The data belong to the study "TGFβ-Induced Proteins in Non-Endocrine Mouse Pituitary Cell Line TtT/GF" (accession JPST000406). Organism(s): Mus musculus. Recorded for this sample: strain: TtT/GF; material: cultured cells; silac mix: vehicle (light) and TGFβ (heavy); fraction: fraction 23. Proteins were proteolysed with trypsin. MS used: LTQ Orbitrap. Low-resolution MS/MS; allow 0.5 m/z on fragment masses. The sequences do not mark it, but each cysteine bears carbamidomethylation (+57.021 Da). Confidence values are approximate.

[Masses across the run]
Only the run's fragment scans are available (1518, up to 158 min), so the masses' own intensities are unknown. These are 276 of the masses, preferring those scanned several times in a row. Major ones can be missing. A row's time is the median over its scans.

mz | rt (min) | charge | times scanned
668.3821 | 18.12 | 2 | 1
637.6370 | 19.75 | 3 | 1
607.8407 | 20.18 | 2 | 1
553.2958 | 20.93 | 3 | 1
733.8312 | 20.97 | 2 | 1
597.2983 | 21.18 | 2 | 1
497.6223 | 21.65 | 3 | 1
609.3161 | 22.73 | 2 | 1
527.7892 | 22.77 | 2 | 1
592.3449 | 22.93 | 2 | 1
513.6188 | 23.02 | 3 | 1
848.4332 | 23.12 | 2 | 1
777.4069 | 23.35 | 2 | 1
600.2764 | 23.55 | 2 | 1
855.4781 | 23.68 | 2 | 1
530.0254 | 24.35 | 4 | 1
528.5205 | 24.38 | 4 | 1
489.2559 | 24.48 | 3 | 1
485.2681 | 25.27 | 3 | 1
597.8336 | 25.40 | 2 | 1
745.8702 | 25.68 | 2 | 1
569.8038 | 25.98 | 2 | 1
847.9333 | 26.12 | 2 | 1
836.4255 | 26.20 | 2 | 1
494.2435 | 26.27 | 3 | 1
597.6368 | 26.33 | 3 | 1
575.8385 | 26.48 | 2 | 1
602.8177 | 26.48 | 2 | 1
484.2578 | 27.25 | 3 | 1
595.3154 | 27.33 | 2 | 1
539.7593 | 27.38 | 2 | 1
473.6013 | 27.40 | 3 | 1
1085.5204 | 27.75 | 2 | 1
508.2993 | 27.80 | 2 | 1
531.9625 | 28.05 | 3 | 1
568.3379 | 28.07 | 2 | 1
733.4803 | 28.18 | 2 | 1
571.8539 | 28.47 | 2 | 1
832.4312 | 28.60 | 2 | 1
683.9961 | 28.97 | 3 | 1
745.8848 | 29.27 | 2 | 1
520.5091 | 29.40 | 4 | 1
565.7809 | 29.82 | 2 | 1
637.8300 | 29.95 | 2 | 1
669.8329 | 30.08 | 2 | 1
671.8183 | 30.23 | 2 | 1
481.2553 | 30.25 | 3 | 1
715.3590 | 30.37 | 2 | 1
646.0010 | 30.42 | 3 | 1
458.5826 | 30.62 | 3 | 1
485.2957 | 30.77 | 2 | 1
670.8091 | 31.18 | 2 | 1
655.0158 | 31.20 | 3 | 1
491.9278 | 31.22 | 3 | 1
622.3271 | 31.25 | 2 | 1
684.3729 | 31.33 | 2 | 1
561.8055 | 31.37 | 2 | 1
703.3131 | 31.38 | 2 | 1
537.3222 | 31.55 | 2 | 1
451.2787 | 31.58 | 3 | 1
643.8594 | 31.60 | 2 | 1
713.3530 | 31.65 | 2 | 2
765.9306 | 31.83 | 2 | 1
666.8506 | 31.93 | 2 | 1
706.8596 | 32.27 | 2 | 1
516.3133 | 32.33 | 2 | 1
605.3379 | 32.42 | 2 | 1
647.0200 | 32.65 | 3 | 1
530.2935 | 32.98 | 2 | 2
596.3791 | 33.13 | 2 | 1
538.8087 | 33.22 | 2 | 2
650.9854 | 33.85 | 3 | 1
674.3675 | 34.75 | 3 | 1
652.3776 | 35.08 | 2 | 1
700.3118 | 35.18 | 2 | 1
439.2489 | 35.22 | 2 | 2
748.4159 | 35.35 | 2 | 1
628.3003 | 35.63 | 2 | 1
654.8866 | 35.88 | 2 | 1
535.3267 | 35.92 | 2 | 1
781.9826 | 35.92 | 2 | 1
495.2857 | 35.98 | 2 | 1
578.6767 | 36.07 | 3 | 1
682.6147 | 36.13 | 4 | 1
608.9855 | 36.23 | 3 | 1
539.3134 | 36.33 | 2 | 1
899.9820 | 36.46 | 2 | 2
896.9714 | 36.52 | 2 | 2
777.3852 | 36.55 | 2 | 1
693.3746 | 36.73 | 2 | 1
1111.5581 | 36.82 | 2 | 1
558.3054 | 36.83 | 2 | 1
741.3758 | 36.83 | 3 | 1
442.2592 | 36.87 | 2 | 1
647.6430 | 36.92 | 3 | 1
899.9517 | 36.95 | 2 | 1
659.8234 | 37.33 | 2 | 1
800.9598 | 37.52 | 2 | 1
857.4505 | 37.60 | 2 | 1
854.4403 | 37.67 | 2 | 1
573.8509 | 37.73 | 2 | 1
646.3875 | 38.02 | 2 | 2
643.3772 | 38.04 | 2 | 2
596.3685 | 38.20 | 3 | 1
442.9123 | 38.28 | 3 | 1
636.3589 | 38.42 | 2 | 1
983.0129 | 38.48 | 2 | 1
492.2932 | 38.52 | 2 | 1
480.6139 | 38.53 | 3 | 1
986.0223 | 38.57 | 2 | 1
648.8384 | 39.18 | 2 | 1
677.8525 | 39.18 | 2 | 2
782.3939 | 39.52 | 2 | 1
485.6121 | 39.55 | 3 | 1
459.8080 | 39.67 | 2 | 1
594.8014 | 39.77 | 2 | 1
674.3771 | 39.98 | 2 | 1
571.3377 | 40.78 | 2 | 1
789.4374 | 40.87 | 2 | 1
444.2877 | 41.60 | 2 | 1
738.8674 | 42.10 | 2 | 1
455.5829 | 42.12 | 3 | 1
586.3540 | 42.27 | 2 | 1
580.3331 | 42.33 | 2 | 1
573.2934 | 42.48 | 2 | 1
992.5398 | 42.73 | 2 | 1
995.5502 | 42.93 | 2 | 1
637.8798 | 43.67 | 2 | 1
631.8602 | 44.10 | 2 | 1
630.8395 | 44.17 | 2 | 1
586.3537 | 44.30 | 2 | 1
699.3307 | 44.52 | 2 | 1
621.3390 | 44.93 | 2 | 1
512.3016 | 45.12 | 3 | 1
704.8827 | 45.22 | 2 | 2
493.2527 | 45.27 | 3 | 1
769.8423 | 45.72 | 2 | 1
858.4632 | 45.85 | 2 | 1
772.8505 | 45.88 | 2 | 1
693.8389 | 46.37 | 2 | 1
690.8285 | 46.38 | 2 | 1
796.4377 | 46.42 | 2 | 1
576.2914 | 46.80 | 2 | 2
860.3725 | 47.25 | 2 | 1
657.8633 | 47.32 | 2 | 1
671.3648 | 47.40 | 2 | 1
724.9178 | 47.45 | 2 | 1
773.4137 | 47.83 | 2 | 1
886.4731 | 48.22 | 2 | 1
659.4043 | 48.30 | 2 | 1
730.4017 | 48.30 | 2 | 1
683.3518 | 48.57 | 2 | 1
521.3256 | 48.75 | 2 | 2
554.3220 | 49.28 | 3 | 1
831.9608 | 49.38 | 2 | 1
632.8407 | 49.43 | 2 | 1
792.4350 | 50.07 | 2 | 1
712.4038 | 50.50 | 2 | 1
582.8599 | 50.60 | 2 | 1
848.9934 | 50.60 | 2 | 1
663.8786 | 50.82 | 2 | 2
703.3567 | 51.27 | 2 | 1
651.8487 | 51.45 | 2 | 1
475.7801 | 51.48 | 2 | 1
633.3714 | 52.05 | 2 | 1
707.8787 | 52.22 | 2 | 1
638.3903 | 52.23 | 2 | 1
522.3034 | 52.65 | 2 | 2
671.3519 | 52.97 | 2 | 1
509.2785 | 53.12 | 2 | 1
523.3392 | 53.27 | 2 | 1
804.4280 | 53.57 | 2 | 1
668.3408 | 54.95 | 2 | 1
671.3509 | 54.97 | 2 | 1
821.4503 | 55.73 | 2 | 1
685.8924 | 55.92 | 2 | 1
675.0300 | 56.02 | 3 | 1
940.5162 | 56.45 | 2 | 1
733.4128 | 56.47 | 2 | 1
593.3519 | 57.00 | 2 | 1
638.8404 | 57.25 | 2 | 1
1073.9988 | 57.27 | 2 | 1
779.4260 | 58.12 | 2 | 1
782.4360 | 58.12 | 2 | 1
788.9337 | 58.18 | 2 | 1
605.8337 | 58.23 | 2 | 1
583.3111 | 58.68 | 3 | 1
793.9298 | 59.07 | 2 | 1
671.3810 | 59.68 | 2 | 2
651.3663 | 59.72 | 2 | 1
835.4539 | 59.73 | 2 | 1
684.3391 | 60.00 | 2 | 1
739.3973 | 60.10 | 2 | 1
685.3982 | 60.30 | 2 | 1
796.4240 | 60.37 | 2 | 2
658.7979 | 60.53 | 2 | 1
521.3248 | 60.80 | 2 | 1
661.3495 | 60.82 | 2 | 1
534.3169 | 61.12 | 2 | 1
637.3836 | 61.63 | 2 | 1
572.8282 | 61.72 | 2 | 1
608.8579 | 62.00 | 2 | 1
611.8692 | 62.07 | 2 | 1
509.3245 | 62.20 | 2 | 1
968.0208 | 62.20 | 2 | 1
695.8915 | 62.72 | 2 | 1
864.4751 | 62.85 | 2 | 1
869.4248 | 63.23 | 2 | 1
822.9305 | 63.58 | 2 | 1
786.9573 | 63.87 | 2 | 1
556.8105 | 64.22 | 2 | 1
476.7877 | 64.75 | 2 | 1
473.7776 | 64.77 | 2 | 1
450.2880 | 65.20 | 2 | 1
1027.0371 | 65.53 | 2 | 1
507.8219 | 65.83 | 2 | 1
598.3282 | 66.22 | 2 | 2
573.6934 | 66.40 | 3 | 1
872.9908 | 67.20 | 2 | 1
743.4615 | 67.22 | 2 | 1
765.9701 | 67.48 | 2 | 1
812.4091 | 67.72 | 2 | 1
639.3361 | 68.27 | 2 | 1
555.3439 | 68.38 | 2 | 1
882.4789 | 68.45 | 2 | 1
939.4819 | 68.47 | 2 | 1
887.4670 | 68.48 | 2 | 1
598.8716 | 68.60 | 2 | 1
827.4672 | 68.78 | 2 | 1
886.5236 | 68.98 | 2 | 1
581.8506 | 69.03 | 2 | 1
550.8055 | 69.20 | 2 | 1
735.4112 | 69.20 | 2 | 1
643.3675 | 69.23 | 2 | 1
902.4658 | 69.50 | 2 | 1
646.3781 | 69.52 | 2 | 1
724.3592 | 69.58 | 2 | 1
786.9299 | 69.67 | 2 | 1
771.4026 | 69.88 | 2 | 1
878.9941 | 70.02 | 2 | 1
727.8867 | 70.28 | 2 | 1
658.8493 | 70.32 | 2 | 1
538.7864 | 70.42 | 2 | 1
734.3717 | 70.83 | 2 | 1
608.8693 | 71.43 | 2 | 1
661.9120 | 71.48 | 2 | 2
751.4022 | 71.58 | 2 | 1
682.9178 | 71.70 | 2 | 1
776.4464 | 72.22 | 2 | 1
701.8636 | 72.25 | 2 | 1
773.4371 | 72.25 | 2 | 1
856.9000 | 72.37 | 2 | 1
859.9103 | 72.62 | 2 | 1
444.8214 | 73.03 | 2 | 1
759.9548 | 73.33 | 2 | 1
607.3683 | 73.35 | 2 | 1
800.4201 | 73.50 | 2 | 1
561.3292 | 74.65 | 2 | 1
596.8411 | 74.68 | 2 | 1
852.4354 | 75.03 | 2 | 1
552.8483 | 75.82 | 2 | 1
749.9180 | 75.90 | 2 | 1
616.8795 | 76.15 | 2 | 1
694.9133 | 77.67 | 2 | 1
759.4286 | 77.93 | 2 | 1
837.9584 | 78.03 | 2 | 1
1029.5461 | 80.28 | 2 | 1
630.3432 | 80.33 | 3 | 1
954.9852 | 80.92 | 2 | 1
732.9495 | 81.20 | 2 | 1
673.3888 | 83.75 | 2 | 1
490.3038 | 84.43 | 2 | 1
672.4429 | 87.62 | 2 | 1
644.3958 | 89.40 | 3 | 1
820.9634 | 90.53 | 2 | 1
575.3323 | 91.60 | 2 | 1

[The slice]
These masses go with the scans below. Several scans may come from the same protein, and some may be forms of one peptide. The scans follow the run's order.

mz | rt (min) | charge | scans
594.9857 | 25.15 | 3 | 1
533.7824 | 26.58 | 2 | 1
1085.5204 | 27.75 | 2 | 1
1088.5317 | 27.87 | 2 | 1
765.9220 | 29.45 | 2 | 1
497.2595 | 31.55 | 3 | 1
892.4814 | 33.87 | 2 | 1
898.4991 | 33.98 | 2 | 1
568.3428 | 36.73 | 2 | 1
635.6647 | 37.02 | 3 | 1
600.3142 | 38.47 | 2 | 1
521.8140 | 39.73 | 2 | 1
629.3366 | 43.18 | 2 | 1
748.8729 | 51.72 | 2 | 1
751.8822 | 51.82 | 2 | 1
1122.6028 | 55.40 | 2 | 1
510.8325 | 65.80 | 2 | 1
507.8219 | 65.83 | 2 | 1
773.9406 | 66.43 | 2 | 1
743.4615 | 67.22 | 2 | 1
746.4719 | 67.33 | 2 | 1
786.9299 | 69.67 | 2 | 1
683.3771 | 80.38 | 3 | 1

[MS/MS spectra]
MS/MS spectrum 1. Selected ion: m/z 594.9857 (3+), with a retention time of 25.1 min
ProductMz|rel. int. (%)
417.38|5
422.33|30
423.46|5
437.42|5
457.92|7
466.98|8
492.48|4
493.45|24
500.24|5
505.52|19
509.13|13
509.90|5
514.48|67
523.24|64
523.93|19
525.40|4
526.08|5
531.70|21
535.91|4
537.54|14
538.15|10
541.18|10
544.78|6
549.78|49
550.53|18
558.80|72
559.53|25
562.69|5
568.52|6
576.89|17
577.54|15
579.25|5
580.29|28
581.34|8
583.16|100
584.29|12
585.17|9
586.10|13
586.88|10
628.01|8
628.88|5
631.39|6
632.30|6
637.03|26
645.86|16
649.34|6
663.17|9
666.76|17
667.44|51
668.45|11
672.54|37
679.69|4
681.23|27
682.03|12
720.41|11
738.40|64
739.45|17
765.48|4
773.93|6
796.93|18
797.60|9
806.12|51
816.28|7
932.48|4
Likeliest peptide: ATPR[+6.0201]PDSNSLASSAPATK[+6.0201] - 99%
Explained peaks: 558.80 = b11 2+, 514.48 = b10-H2O 2+, 523.24 = b10 2+, 738.40 = y8, 806.12 = y16 2+, 667.44 = y7, 672.54 = b14-H2O 2+, 422.33 = y4, 580.29 = y6, 637.03 = b13-H2O 2+, 493.45 = y5, 505.52 = y15 3+, 739.45 = y8 M+1, 645.86 = b13 2+, 720.41 = y8-H2O, 668.45 = y7 M+1, 466.98 = b9 2+, 581.34 = y6 M+1, 628.01 = y13 2+, 932.48 = b9, 765.48 = b16 2+

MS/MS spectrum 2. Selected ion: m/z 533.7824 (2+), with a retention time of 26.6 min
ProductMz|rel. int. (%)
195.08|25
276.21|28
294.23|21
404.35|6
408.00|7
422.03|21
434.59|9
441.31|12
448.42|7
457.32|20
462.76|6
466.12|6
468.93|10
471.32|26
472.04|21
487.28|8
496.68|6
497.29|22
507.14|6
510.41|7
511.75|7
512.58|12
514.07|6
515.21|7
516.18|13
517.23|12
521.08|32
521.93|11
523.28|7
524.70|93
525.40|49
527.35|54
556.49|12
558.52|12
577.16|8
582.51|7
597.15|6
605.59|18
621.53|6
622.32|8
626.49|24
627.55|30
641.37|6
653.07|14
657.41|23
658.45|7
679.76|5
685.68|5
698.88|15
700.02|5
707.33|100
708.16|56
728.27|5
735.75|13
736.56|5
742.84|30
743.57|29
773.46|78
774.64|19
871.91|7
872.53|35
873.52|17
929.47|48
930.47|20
Likeliest peptide: HGVFVGSAMR[+6.0201] - 99%
Explained peaks: 524.70 = precursor-H2O 2+, 773.46 = y7, 527.35 = y5, 929.47 = y9, 872.53 = y8, 276.21 = b3-H2O, 195.08 = b2, 626.49 = y6, 294.23 = b3, 930.47 = y9 M+1, 774.64 = y7 M+1, 873.52 = y8 M+1, 441.31 = b4, 523.28 = b5-NH3

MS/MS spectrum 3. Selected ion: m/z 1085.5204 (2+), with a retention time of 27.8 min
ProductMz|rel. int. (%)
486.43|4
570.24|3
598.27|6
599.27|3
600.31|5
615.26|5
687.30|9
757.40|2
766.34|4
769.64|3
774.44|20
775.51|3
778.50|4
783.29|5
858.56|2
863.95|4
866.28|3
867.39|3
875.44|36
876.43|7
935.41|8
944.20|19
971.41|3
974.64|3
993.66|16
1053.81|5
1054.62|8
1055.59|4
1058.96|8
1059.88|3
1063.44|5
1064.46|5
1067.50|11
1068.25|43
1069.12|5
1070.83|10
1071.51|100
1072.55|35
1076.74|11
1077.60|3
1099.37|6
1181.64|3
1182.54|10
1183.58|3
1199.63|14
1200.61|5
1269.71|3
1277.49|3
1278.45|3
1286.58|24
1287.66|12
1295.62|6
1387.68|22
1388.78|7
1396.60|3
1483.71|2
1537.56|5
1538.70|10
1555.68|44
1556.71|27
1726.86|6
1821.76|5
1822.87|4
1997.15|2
Likeliest peptide: LAVCGNPATSQPVTSSNHSSR - 99%
Explained peaks: 1071.51 = y10, 1555.68 = y15, 875.44 = y8, 1072.55 = y10 M+1, 1556.71 = y15 M+1, 1286.58 = y12, 1387.68 = y13, 774.44 = y7, 944.20 = y18 2+, 993.66 = y19 2+, 1199.63 = y11, 1287.66 = y12 M+1, 1076.74 = precursor-H2O 2+, 1538.70 = y15-NH3, 1182.54 = y11-NH3, 687.30 = y6, 1054.62 = y10-NH3, 876.43 = y8 M+1, 1388.78 = y13 M+1, 1295.62 = b13, 1099.37 = b11, 598.27 = b6-NH3, 1726.86 = y17, 783.29 = b8, 615.26 = b6, 600.31 = y5, 1200.61 = y11 M+1, 1821.76 = b18, 1822.87 = b18 M+1, 863.95 = y17 2+, 1055.59 = y10-NH3 M+1, 778.50 = y15 2+, 766.34 = b8-NH3, 775.51 = y7 M+1, 867.39 = b9-NH3, 974.64 = y9, 1396.60 = b14, 599.27 = b6-NH3 M+1, 866.28 = b9-H2O, 1181.64 = y11-H2O, 971.41 = b10, 1183.58 = y11-NH3 M+1, 757.40 = y7-NH3, 1483.71 = b15

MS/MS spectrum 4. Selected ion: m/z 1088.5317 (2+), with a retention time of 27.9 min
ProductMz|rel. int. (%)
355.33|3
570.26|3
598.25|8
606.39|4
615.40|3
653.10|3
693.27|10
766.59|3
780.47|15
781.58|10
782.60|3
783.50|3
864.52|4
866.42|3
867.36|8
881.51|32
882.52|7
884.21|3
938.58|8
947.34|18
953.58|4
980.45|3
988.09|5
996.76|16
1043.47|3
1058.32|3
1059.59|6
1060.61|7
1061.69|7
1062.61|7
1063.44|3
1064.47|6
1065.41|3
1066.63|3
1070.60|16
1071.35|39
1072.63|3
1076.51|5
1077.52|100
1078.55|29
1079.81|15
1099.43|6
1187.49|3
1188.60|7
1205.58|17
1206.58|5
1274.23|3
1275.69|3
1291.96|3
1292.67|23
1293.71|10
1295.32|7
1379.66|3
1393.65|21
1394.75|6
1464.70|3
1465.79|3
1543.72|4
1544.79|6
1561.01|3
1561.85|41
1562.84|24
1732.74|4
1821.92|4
Relative to scan 3, this peptide measures about 6.02 Da heavier. Recurring here: scan 3's b6, b11 and b18. Moved by the same mass: scan 3's y5 to 606.39, y6 to 693.27, y7 to 780.47, y8 to 881.51, y9 to 980.45.
Likeliest peptide: LAVCGNPATSQPVTSSNHSSR[+6.0201] - 99%
Explained peaks: 1077.52 = y10, 1561.85 = y15, 881.51 = y8, 1078.55 = y10 M+1, 1562.84 = y15 M+1, 1292.67 = y12, 1393.65 = y13, 947.34 = y18 2+, 1205.58 = y11, 996.76 = y19 2+, 780.47 = y7, 1079.81 = precursor-H2O 2+, 1293.71 = y12 M+1, 693.27 = y6, 867.36 = b9-NH3, 598.25 = b6-NH3, 882.52 = y8 M+1, 1060.61 = y10-NH3, 1188.60 = y11-NH3, 1059.59 = y10-H2O, 1394.75 = y13 M+1, 1544.79 = y15-NH3, 1099.43 = b11, 1206.58 = y11 M+1, 1821.92 = b18, 1732.74 = y17, 606.39 = y5, 1543.72 = y15-H2O, 864.52 = y8-NH3, 953.58 = b10-H2O, 355.33 = y3, 615.40 = b6, 980.45 = y9, 866.42 = b9-H2O, 1379.66 = b14-NH3, 1187.49 = y11-H2O, 1464.70 = y14, 1275.69 = y12-NH3

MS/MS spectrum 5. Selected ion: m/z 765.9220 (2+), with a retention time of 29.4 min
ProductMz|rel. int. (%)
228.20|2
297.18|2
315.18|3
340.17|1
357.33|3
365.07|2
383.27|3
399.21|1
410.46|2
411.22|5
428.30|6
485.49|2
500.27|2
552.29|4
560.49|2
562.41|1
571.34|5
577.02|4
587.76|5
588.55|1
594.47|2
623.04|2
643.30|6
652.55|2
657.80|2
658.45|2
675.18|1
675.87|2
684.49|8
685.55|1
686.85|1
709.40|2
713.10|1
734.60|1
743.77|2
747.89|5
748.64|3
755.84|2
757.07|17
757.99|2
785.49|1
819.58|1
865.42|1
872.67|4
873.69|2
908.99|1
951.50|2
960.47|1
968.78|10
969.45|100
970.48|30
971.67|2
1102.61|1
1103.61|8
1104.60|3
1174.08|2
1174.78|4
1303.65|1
Likeliest peptide: LNEAK[+6.0201]PSTIATSMR[+6.0201] - 99%
Explained peaks: 969.45 = y9, 970.48 = y9 M+1, 757.07 = precursor-H2O 2+, 1103.61 = y10, 684.49 = y6, 428.30 = b4, 411.22 = b4-NH3, 571.34 = y5, 872.67 = y8, 1174.78 = y11, 357.33 = b3, 1104.60 = y10 M+1, 709.40 = y13 2+, 652.55 = y12 2+, 228.20 = b2, 873.69 = y8 M+1, 685.55 = y6 M+1

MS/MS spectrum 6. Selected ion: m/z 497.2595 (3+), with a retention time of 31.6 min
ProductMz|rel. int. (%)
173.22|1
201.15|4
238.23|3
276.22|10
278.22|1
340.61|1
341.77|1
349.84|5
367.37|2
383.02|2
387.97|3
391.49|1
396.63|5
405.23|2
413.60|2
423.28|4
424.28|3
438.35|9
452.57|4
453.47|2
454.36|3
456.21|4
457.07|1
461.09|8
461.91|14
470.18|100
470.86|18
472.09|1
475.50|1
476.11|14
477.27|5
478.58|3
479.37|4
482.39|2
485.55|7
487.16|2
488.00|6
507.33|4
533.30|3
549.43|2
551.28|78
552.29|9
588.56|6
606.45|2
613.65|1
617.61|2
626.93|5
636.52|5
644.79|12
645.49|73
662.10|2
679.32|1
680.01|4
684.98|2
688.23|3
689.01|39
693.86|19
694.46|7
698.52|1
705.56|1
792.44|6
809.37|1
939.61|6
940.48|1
Likeliest peptide: LSNR[+6.0201]PAFM[+15.9949]PSEGR[+6.0201] - 99%
Explained peaks: 470.18 = b8 2+, 551.28 = y5, 645.49 = y11 2+, 689.01 = y12 2+, 276.22 = y5 2+, 552.29 = y5 M+1, 461.09 = b8-H2O 2+, 792.44 = b7, 939.61 = b8, 396.63 = b7 2+, 626.93 = b11 2+, 349.84 = y6 2+, 201.15 = b2, 507.33 = y9 2+, 423.28 = y7 2+, 454.36 = y4, 533.30 = y5-H2O, 238.23 = y2, 940.48 = b8 M+1

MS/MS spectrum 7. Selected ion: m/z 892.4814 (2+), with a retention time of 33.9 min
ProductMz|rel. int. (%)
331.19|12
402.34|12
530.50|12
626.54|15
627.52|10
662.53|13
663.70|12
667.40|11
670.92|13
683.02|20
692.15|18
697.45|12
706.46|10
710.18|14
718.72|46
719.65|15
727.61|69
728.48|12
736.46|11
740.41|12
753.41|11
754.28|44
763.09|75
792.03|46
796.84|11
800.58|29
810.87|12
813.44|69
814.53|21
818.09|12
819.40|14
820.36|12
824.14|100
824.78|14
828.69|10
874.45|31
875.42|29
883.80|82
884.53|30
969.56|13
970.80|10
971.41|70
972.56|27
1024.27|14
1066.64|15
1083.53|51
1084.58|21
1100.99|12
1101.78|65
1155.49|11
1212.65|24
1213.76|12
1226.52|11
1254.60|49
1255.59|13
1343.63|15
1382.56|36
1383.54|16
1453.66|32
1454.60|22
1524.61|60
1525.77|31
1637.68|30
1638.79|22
Likeliest peptide: LAQQMENRPSVQAALK - 99%
Explained peaks: 883.80 = precursor-H2O 2+, 763.09 = b14 2+, 971.41 = b8, 813.44 = y8, 1524.61 = b14, 1083.53 = y10, 1254.60 = b11, 1382.56 = b12, 1453.66 = b13, 1525.77 = b14 M+1, 1637.68 = b15, 800.58 = y14 2+, 972.56 = b8 M+1, 1212.65 = y11, 1638.79 = b15 M+1, 1454.60 = b13 M+1, 1084.58 = y10 M+1, 814.53 = y8 M+1, 1383.54 = b12 M+1, 1343.63 = y12, 819.40 = b15 2+, 969.56 = y9, 1255.59 = b11 M+1, 402.34 = y4, 1213.76 = y11 M+1, 331.19 = y3, 1226.52 = a11, 736.46 = y13 2+, 1155.49 = b10

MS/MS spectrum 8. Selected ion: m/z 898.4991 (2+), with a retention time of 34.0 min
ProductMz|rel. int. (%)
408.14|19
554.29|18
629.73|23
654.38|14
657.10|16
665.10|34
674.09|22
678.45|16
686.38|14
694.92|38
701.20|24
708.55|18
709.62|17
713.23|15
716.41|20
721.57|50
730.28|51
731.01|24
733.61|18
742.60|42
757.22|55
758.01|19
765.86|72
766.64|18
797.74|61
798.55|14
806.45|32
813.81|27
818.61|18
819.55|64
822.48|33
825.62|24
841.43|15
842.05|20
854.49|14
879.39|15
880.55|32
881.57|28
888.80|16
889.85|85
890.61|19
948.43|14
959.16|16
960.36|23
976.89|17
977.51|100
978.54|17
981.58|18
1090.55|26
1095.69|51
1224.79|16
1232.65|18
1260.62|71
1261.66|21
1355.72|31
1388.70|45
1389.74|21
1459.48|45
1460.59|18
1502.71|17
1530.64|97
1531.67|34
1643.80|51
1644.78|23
Relative to scan 7, the neutral mass is about 12.04 Da heavier. Shifted by that mass, divided by the ion's charge: scan 7's y9 to 981.58, y10 to 1095.69, y11 to 1224.79, y12 to 1355.72, y13 2+ to 742.60.
Likeliest peptide: LAQQMENR[+6.0201]PSVQAALK[+6.0201] - 99%
Explained peaks: 977.51 = b8, 1530.64 = b14, 889.85 = precursor-H2O 2+, 765.86 = b14 2+, 1260.62 = b11, 819.55 = y8, 1095.69 = y10, 1643.80 = b15, 1388.70 = b12, 742.60 = y13 2+, 694.92 = b12 2+, 1531.67 = b14 M+1, 822.48 = b15 2+, 806.45 = y14 2+, 1355.72 = y12, 701.20 = b6, 1644.78 = b15 M+1, 960.36 = b8-NH3, 1261.66 = b11 M+1, 1389.74 = b12 M+1, 842.05 = y15 2+, 408.14 = y4, 981.58 = y9, 1232.65 = a11, 554.29 = b5-H2O, 1502.71 = a14, 978.54 = b8 M+1, 678.45 = y12 2+, 1224.79 = y11

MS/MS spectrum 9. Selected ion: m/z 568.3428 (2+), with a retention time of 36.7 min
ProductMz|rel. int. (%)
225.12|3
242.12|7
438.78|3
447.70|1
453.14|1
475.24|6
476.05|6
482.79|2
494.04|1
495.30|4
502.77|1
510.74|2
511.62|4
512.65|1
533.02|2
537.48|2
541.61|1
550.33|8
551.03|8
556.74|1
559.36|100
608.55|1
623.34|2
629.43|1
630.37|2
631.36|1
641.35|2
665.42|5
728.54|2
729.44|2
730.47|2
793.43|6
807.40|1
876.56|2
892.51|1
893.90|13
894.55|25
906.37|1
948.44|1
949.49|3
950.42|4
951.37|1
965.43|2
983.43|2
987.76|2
Likeliest peptide: LQTQGLGTALK[+6.0201] - 99%
Explained peaks: 559.36 = precursor-H2O 2+, 894.55 = y9, 242.12 = b2, 793.43 = y8, 665.42 = y7, 495.30 = y5, 438.78 = y9-H2O 2+, 225.12 = b2-NH3

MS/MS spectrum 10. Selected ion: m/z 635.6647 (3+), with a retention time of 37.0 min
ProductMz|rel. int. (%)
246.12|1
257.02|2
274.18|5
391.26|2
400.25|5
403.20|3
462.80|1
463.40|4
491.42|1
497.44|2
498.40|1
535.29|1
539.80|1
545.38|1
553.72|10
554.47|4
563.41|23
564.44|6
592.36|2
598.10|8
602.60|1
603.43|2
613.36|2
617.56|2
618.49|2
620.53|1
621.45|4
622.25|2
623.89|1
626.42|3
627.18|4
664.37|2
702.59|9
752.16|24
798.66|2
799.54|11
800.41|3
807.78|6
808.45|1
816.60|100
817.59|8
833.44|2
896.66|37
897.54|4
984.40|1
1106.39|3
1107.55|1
Likeliest peptide: ICEVR[+6.0201]PCGQPVYSSLK[+6.0201] - 99%
Explained peaks: 816.60 = y14 2+, 896.66 = y15 2+, 752.16 = y13 2+, 799.54 = y7, 553.72 = b9 2+, 702.59 = y12 2+ or y6, 598.10 = y15 3+, 400.25 = y7 2+, 274.18 = b2, 621.45 = y11 2+, 800.41 = y7 M+1, 403.20 = b3, 603.43 = y5, 664.37 = b5

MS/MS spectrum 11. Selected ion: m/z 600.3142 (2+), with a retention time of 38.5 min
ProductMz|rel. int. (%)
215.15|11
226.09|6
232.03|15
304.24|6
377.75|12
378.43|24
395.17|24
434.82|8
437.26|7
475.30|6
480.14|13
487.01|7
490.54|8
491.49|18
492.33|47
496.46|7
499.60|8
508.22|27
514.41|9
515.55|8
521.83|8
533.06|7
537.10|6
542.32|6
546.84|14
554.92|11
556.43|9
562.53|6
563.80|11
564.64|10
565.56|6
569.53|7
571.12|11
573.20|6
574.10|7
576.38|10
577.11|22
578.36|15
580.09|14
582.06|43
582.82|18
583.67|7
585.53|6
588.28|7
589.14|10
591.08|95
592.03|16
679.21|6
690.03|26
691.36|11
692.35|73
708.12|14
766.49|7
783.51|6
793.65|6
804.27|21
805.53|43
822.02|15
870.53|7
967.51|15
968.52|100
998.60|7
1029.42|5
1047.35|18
Likeliest peptide: ACYLSINPQK[+6.0201] - 99%
Explained peaks: 968.52 = y8, 591.08 = precursor-H2O 2+, 692.35 = y6, 492.33 = y4, 805.53 = y7, 508.22 = b4, 378.43 = y3, 395.17 = b3, 577.11 = b5-H2O, 804.27 = b7-H2O, 1047.35 = b9, 232.03 = b2, 708.12 = b6, 480.14 = a4, 588.28 = y5-NH3, 475.30 = y4-NH3, 1029.42 = b9-H2O

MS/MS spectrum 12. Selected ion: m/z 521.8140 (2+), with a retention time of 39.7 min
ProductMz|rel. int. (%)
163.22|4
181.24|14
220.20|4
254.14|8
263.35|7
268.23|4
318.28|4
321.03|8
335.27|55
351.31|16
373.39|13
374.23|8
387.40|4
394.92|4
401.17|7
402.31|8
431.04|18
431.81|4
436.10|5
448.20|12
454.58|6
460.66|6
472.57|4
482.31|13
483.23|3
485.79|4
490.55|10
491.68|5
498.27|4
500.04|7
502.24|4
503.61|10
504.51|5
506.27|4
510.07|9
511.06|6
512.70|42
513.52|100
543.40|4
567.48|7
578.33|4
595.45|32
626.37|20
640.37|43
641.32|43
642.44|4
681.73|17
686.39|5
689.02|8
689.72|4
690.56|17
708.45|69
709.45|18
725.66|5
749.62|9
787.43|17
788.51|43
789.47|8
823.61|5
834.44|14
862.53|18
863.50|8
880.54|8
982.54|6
Likeliest peptide: R[+6.0201]GDFIPGLR[+6.0201] - 99%
Explained peaks: 708.45 = y6, 335.27 = b3, 512.70 = precursor-H2O 2+, 595.45 = b5, 862.53 = b8, 709.45 = y6 M+1, 351.31 = y3, 181.24 = y1, 482.31 = b4, 880.54 = y8, 823.61 = y7, 578.33 = b5-NH3, 220.20 = b2, 543.40 = y5-H2O, 163.22 = y1-H2O, 318.28 = b3-NH3, 483.23 = b4 M+1

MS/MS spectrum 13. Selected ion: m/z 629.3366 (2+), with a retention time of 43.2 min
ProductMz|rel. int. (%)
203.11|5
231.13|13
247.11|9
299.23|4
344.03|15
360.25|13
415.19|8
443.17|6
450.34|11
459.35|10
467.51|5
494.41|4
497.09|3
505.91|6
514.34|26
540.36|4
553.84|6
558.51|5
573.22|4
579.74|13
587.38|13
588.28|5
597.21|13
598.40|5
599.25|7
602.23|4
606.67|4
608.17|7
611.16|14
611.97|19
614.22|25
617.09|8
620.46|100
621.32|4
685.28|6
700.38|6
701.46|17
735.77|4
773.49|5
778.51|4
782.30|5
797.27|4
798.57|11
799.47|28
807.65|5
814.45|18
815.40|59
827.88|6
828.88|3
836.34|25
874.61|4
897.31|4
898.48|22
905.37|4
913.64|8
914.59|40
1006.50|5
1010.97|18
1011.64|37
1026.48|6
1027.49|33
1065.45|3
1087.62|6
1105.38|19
Likeliest peptide: VMLVNSM[+15.9949]NTVK[+6.0201] - 99%
Explained peaks: 620.46 = precursor-H2O 2+, 815.40 = y7, 914.59 = y8, 1027.49 = y9, 514.34 = y9 2+, 614.22 = y5, 1105.38 = b10, 701.46 = y6, 344.03 = b3, 597.21 = y5-NH3, 579.74 = y10 2+, 231.13 = b2, 450.34 = y4-NH3, 415.19 = a4, 1087.62 = b10-H2O, 443.17 = b4, 598.40 = y5-NH3 M+1, 1006.50 = b9, 203.11 = a2, 540.36 = b5-NH3, 797.27 = y7-H2O, 905.37 = b8

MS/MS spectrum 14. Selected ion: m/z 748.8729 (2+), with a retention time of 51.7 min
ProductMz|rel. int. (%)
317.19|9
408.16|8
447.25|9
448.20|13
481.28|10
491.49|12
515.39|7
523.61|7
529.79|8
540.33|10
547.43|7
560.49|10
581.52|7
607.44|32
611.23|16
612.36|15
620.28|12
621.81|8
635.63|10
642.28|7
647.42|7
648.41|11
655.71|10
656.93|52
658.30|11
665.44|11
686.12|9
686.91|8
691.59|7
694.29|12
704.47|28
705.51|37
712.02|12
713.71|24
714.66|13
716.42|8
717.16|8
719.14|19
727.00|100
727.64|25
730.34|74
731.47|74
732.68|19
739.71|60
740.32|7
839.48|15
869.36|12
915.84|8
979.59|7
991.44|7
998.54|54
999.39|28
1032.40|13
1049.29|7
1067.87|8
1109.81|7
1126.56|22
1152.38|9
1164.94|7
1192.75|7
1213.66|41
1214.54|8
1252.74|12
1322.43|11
Likeliest peptide: ALVSQCNLYMAAR - 99%
Explained peaks: 739.71 = precursor-H2O 2+, 998.54 = y8, 656.93 = y11 2+, 1213.66 = y10, 607.44 = y10 2+, 999.39 = y8 M+1, 713.71 = y12 2+, 1126.56 = y9, 611.23 = y5, 448.20 = y4, 1032.40 = b9-NH3, 869.36 = b8-NH3, 481.28 = b5-H2O, 317.19 = y3, 1214.54 = y10 M+1, 642.28 = b6-NH3

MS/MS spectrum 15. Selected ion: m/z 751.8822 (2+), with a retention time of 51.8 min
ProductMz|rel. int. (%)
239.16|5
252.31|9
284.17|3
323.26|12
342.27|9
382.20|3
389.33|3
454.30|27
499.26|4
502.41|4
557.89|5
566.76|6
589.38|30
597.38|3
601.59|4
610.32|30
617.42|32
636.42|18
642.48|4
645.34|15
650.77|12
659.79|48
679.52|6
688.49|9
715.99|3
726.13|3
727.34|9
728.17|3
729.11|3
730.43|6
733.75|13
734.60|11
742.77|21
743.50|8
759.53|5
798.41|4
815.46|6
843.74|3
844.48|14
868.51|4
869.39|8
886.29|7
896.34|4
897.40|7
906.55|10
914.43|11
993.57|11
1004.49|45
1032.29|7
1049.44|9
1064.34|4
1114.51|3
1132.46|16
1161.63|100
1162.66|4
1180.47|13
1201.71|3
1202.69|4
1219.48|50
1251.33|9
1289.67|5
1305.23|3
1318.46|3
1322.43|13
Relative to scan 14, this peptide measures about 6.02 Da heavier. Shifted by that mass: that scan's y3 to 323.26, y4 to 454.30, y5 to 617.42, y8 to 1004.49, y9 to 1132.46.
Likeliest peptide: ALVSQCNLYMAAR[+6.0201] - 99%
Explained peaks: 1219.48 = y10, 659.79 = y11 2+, 1004.49 = y8, 617.42 = y5, 610.32 = y10 2+, 454.30 = y4, 742.77 = precursor-H2O 2+, 1132.46 = y9, 844.48 = y7, 1180.47 = b10, 1322.43 = b12, 323.26 = y3, 1049.44 = b9, 252.31 = y2, 869.39 = b8-NH3, 886.29 = b8, 730.43 = y6, 566.76 = y9 2+, 1202.69 = y10-NH3, 868.51 = b8-H2O, 499.26 = b5, 1114.51 = y9-H2O, 1201.71 = y10-H2O, 284.17 = b3

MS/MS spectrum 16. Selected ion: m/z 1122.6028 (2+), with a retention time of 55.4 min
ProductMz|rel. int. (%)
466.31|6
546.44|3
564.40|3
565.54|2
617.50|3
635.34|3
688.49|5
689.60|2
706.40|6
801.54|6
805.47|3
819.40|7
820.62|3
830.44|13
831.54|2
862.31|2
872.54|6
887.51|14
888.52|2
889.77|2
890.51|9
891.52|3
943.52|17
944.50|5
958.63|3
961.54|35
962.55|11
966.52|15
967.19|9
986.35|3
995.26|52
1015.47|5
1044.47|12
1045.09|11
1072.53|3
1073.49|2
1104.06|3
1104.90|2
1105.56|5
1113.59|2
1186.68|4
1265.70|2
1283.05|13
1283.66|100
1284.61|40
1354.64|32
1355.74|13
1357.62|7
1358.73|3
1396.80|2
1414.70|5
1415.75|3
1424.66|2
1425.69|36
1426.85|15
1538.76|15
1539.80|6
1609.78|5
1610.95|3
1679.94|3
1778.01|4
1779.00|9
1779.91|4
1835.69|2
Likeliest peptide: GVVGPGPAAIAAPGGGGAGPPAVGGGGGR[+6.0201] - 99%
Explained peaks: 1283.66 = y17, 995.26 = y26 2+, 1284.61 = y17 M+1, 1425.69 = y19, 961.54 = b12, 1354.64 = y18, 943.52 = b12-H2O, 1538.76 = y20, 1426.85 = y19 M+1, 966.52 = y25 2+, 887.51 = y11, 1355.74 = y18 M+1, 830.44 = y10, 1044.47 = y27 2+, 962.55 = b12 M+1, 890.51 = b11, 1779.00 = b23, 1357.62 = b18, 819.40 = b10, 872.54 = b11-H2O, 706.40 = b9, 801.54 = b10-H2O, 1539.80 = y20 M+1, 466.31 = y6, 1414.70 = b19, 1609.78 = y21, 688.49 = b9-H2O, 1015.47 = y13, 1779.91 = b23 M+1, 1186.68 = y16, 1778.01 = y23, 1679.94 = b22, 1610.95 = y21 M+1, 635.34 = b8, 805.47 = y21 2+, 1072.53 = y14, 891.52 = b11 M+1, 958.63 = y12, 564.40 = b7, 1415.75 = b19 M+1, 1358.73 = b18 M+1, 1265.70 = y17-H2O, 888.52 = y11 M+1, 1113.59 = precursor-H2O 2+, 1073.49 = y14 M+1, 689.60 = b9-H2O M+1, 831.54 = y10 M+1, 1396.80 = b19-H2O

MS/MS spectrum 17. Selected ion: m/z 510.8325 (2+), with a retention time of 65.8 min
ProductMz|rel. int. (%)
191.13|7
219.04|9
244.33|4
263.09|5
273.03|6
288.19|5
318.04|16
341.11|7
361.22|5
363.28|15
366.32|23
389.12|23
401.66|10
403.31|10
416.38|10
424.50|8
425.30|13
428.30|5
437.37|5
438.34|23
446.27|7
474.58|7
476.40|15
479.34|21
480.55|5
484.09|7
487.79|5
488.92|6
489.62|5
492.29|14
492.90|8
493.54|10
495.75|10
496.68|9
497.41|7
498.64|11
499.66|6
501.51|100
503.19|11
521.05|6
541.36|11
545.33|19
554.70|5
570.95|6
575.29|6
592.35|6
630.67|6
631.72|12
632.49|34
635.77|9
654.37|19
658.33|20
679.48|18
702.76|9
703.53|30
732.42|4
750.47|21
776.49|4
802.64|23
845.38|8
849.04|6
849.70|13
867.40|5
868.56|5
Likeliest peptide: AFVAGVLPLK[+6.0201] - 99%
Explained peaks: 501.51 = precursor-H2O 2+, 632.49 = y6, 703.53 = y7, 389.12 = b4, 802.64 = y8, 658.33 = b7, 545.33 = b6, 363.28 = y3, 476.40 = y4, 219.04 = b2, 191.13 = a2, 446.27 = b5, 868.56 = b9, 428.30 = b5-H2O, 288.19 = y5 2+, 361.22 = a4

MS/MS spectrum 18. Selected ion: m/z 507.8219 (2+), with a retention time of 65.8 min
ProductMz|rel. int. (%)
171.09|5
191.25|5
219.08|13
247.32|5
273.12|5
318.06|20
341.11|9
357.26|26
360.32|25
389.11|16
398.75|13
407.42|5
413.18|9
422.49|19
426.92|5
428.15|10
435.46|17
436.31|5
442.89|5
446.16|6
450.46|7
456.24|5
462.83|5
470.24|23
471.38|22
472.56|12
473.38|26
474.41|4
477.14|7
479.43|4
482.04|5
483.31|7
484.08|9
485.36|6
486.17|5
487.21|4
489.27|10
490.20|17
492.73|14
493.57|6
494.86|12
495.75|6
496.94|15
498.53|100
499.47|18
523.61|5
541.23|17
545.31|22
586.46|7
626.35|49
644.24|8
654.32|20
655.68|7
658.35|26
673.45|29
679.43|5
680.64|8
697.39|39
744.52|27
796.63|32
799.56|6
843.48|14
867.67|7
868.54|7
Against scan 17, this peptide measures about 6.02 Da lighter. Shared peaks include that scan's b2, b4, b5, b6 and b7. Moved by the same mass: scan 17's y3 to 357.26, y4 to 470.24, y6 to 626.35, y7 to 697.39, y8 to 796.63.
Likeliest peptide: AFVAGVLPLK - 99%
Explained peaks: 498.53 = precursor-H2O 2+, 626.35 = y6, 697.39 = y7, 796.63 = y8, 357.26 = y3, 658.35 = b7, 470.24 = y4, 545.31 = b6, 318.06 = b3, 389.11 = b4, 219.08 = b2, 398.75 = y8 2+, 428.15 = b5-H2O, 446.16 = b5, 679.43 = y7-H2O

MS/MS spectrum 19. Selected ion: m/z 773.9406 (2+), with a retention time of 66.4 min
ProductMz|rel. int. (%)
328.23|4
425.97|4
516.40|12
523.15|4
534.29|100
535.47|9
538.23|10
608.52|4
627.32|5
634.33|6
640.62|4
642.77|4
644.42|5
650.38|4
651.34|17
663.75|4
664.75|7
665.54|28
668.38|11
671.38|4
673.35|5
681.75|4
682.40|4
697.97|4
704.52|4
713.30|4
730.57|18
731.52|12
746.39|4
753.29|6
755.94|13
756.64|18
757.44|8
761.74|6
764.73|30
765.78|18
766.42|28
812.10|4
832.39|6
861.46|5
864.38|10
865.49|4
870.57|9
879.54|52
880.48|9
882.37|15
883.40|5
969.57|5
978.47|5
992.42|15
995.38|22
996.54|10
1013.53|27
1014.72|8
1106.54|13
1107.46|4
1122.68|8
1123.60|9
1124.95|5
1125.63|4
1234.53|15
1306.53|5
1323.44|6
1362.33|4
Likeliest peptide: AIGAQNLLTMPGGVAK[+6.0201] - 99%
Explained peaks: 534.29 = y6, 879.54 = y9, 764.73 = precursor-H2O 2+, 665.54 = y7, 766.42 = y8, 1013.53 = b10, 995.38 = b10-H2O, 651.34 = b7-NH3, 992.42 = y10, 1234.53 = y12, 882.37 = b9, 1106.54 = y11, 516.40 = y6-H2O, 668.38 = b7, 864.38 = b9-H2O, 538.23 = b6-NH3, 880.48 = y9 M+1, 535.47 = y6 M+1, 1014.72 = b10 M+1, 883.40 = b9 M+1, 861.46 = y9-H2O, 1306.53 = b14-NH3, 1107.46 = y11 M+1, 650.38 = b7-H2O

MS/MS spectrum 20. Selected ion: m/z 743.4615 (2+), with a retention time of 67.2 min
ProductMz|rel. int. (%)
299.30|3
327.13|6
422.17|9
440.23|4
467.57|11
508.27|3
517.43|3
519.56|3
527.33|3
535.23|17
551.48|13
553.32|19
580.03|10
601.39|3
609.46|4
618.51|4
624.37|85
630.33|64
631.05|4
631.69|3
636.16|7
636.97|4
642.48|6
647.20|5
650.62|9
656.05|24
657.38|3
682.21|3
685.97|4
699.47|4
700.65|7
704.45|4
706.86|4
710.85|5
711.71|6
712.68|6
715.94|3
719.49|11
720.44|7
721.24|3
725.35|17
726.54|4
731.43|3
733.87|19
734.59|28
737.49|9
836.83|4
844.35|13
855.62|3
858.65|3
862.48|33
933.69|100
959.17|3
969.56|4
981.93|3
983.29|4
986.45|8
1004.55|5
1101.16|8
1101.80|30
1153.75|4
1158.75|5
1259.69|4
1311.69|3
Likeliest peptide: IITGPAPVLPPAALR - 99%
Explained peaks: 933.69 = y9, 624.37 = y6, 630.33 = y13 2+, 862.48 = b9, 1101.80 = y11, 734.59 = precursor-H2O 2+, 553.32 = b6, 535.23 = b6-H2O, 551.48 = y11 2+, 719.49 = y7-H2O, 467.57 = y9 2+, 580.03 = y12 2+, 737.49 = y7, 650.62 = b7, 1158.75 = y12, 1004.55 = y10, 1259.69 = y13, 731.43 = b8-H2O, 527.33 = y5, 1311.69 = b14

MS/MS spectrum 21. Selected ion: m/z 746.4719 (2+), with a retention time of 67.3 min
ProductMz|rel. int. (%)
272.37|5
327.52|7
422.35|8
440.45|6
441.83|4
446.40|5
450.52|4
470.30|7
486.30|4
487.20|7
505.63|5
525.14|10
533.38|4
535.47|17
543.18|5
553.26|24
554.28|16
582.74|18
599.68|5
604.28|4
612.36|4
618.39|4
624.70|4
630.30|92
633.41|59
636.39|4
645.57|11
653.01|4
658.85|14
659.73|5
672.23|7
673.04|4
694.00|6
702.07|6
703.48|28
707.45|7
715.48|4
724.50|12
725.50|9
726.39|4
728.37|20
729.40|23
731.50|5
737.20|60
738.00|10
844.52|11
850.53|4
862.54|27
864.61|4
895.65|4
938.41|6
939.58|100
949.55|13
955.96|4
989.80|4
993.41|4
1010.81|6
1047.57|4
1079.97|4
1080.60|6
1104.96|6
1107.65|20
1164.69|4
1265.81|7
Compared with scan 20, this peptide measures about 6.02 Da heavier. The peaks in common include that scan's b6 and b9. Shifted by that mass, divided by the ion's charge: that scan's y5 to 533.38, y6 to 630.30, y9 to 939.58, y9 2+ to 470.30, y11 to 1107.65.
Likeliest peptide: IITGPAPVLPPAALR[+6.0201] - 99%
Explained peaks: 939.58 = y9, 630.30 = y6, 737.20 = precursor-H2O 2+, 633.41 = y13 2+, 862.54 = b9, 553.26 = b6, 1107.65 = y11, 582.74 = y12 2+, 844.52 = b9-H2O, 1265.81 = y13, 470.30 = y9 2+, 731.50 = b8-H2O, 1164.69 = y12, 533.38 = y5, 612.36 = y6-H2O

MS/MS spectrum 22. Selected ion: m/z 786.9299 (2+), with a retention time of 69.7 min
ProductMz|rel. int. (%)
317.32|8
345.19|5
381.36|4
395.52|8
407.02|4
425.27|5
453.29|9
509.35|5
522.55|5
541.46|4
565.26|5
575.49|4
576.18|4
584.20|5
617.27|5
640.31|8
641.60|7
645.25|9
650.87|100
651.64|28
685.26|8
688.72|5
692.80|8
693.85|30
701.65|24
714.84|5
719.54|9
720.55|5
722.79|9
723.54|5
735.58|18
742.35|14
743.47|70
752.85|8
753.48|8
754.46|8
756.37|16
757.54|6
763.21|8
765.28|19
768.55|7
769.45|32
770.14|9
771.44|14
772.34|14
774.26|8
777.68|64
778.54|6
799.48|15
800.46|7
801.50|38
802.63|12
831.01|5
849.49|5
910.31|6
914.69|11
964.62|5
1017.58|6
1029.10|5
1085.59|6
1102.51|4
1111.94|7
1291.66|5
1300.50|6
Likeliest peptide: GLTPTGMLPSGVLSGGK with an M+1 precursor - 90%
Explained peaks: 650.87 = y14 2+, 743.47 = a8, 777.68 = precursor-H2O 2+, 801.50 = y9, 701.65 = y15 2+, 771.44 = b8, 802.63 = y9 M+1, 914.69 = y10, 453.29 = b5-NH3, 640.31 = b7-H2O, 753.48 = b8-H2O, 1085.59 = y12-NH3, 617.27 = y7, 509.35 = b6-H2O, 1102.51 = y12

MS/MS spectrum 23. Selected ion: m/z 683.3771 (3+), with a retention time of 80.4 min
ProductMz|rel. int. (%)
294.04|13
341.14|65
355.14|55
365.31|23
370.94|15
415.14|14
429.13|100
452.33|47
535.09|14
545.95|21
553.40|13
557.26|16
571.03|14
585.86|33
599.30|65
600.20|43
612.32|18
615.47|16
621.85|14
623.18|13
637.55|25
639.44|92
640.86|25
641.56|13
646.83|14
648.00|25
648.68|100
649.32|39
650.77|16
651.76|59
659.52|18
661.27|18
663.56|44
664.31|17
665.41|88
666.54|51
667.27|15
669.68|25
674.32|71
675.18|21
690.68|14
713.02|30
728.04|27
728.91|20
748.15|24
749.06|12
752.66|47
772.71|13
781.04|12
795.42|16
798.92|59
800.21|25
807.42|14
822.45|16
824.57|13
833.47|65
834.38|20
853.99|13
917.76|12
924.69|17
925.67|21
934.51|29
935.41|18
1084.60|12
Likeliest peptide: VAMANIQPQMLVAGATSIAR[+6.0201] - 99%
Explained peaks: 648.68 = b12 2+, 599.30 = b11 2+, 341.14 = y7 2+, 833.47 = b17-H2O 2+ or y9-H2O, 798.92 = b16 2+, 355.14 = b4-H2O, 452.33 = y4, 752.66 = y8, 713.02 = b14 2+, 934.51 = b19 2+, 365.31 = y3, 661.27 = y13 2+, 612.32 = y12 2+, 807.42 = b8-H2O, 553.40 = y5, 1084.60 = b10

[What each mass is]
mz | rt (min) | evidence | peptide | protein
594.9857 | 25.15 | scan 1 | ATPR[+6.0201]PDSNSLASSAPATK[+6.0201] | Tcof1
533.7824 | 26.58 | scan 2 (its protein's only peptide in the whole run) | HGVFVGSAMR[+6.0201] | Pck2 (rests on one peptide)
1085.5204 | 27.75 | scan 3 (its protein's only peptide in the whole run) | LAVCGNPATSQPVTSSNHSSR | Nedd4 (rests on one peptide)
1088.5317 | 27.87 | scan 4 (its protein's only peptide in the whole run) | LAVCGNPATSQPVTSSNHSSR[+6.0201] | Nedd4 (rests on one peptide)
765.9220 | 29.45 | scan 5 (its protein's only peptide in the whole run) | LNEAK[+6.0201]PSTIATSMR[+6.0201] | Eif6 (rests on one peptide)
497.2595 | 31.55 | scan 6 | LSNR[+6.0201]PAFM[+15.9949]PSEGR[+6.0201] | Actn4 (or a close relative)
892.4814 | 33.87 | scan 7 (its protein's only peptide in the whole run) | LAQQMENRPSVQAALK | Chtop (rests on one peptide)
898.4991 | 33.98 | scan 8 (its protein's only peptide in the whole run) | LAQQMENR[+6.0201]PSVQAALK[+6.0201] | Chtop (rests on one peptide)
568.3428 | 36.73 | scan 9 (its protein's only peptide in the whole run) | LQTQGLGTALK[+6.0201] | Ero1a (or a close relative) (rests on one peptide)
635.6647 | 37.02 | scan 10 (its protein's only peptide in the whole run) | ICEVR[+6.0201]PCGQPVYSSLK[+6.0201] | Ccn1 (rests on one peptide)
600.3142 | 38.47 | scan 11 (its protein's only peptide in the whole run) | ACYLSINPQK[+6.0201] | Actr1b (or a close relative) (rests on one peptide)
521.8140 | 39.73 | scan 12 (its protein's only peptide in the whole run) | R[+6.0201]GDFIPGLR[+6.0201] | Pdha1 (rests on one peptide)
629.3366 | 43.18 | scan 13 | VMLVNSM[+15.9949]NTVK[+6.0201] | Vcl
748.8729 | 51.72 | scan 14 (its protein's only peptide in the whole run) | ALVSQCNLYMAAR | Cars1 (rests on one peptide)
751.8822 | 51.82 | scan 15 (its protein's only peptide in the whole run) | ALVSQCNLYMAAR[+6.0201] | Cars1 (rests on one peptide)
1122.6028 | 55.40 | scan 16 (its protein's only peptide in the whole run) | GVVGPGPAAIAAPGGGGAGPPAVGGGGGR[+6.0201] | Osbp (rests on one peptide)
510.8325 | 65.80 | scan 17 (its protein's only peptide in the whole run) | AFVAGVLPLK[+6.0201] | RtcA (rests on one peptide)
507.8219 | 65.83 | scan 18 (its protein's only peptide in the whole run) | AFVAGVLPLK | RtcA (rests on one peptide)
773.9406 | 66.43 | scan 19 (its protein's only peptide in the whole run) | AIGAQNLLTMPGGVAK[+6.0201] | Sh3bp2 (rests on one peptide)
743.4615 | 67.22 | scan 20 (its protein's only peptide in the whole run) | IITGPAPVLPPAALR | Qki (rests on one peptide)
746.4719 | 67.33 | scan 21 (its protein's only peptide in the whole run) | IITGPAPVLPPAALR[+6.0201] | Qki (rests on one peptide)
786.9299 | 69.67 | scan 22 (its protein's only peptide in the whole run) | GLTPTGMLPSGVLSGGK with an M+1 precursor | Ppp3ca (rests on one peptide)
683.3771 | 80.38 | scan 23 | VAMANIQPQMLVAGATSIAR[+6.0201] | Vcl

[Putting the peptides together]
- Scans 13 and 23: 2 peptides of Vinculin (Vcl, Q64727). These scans cover residues 189-199 and 739-758 of its 1066 residues.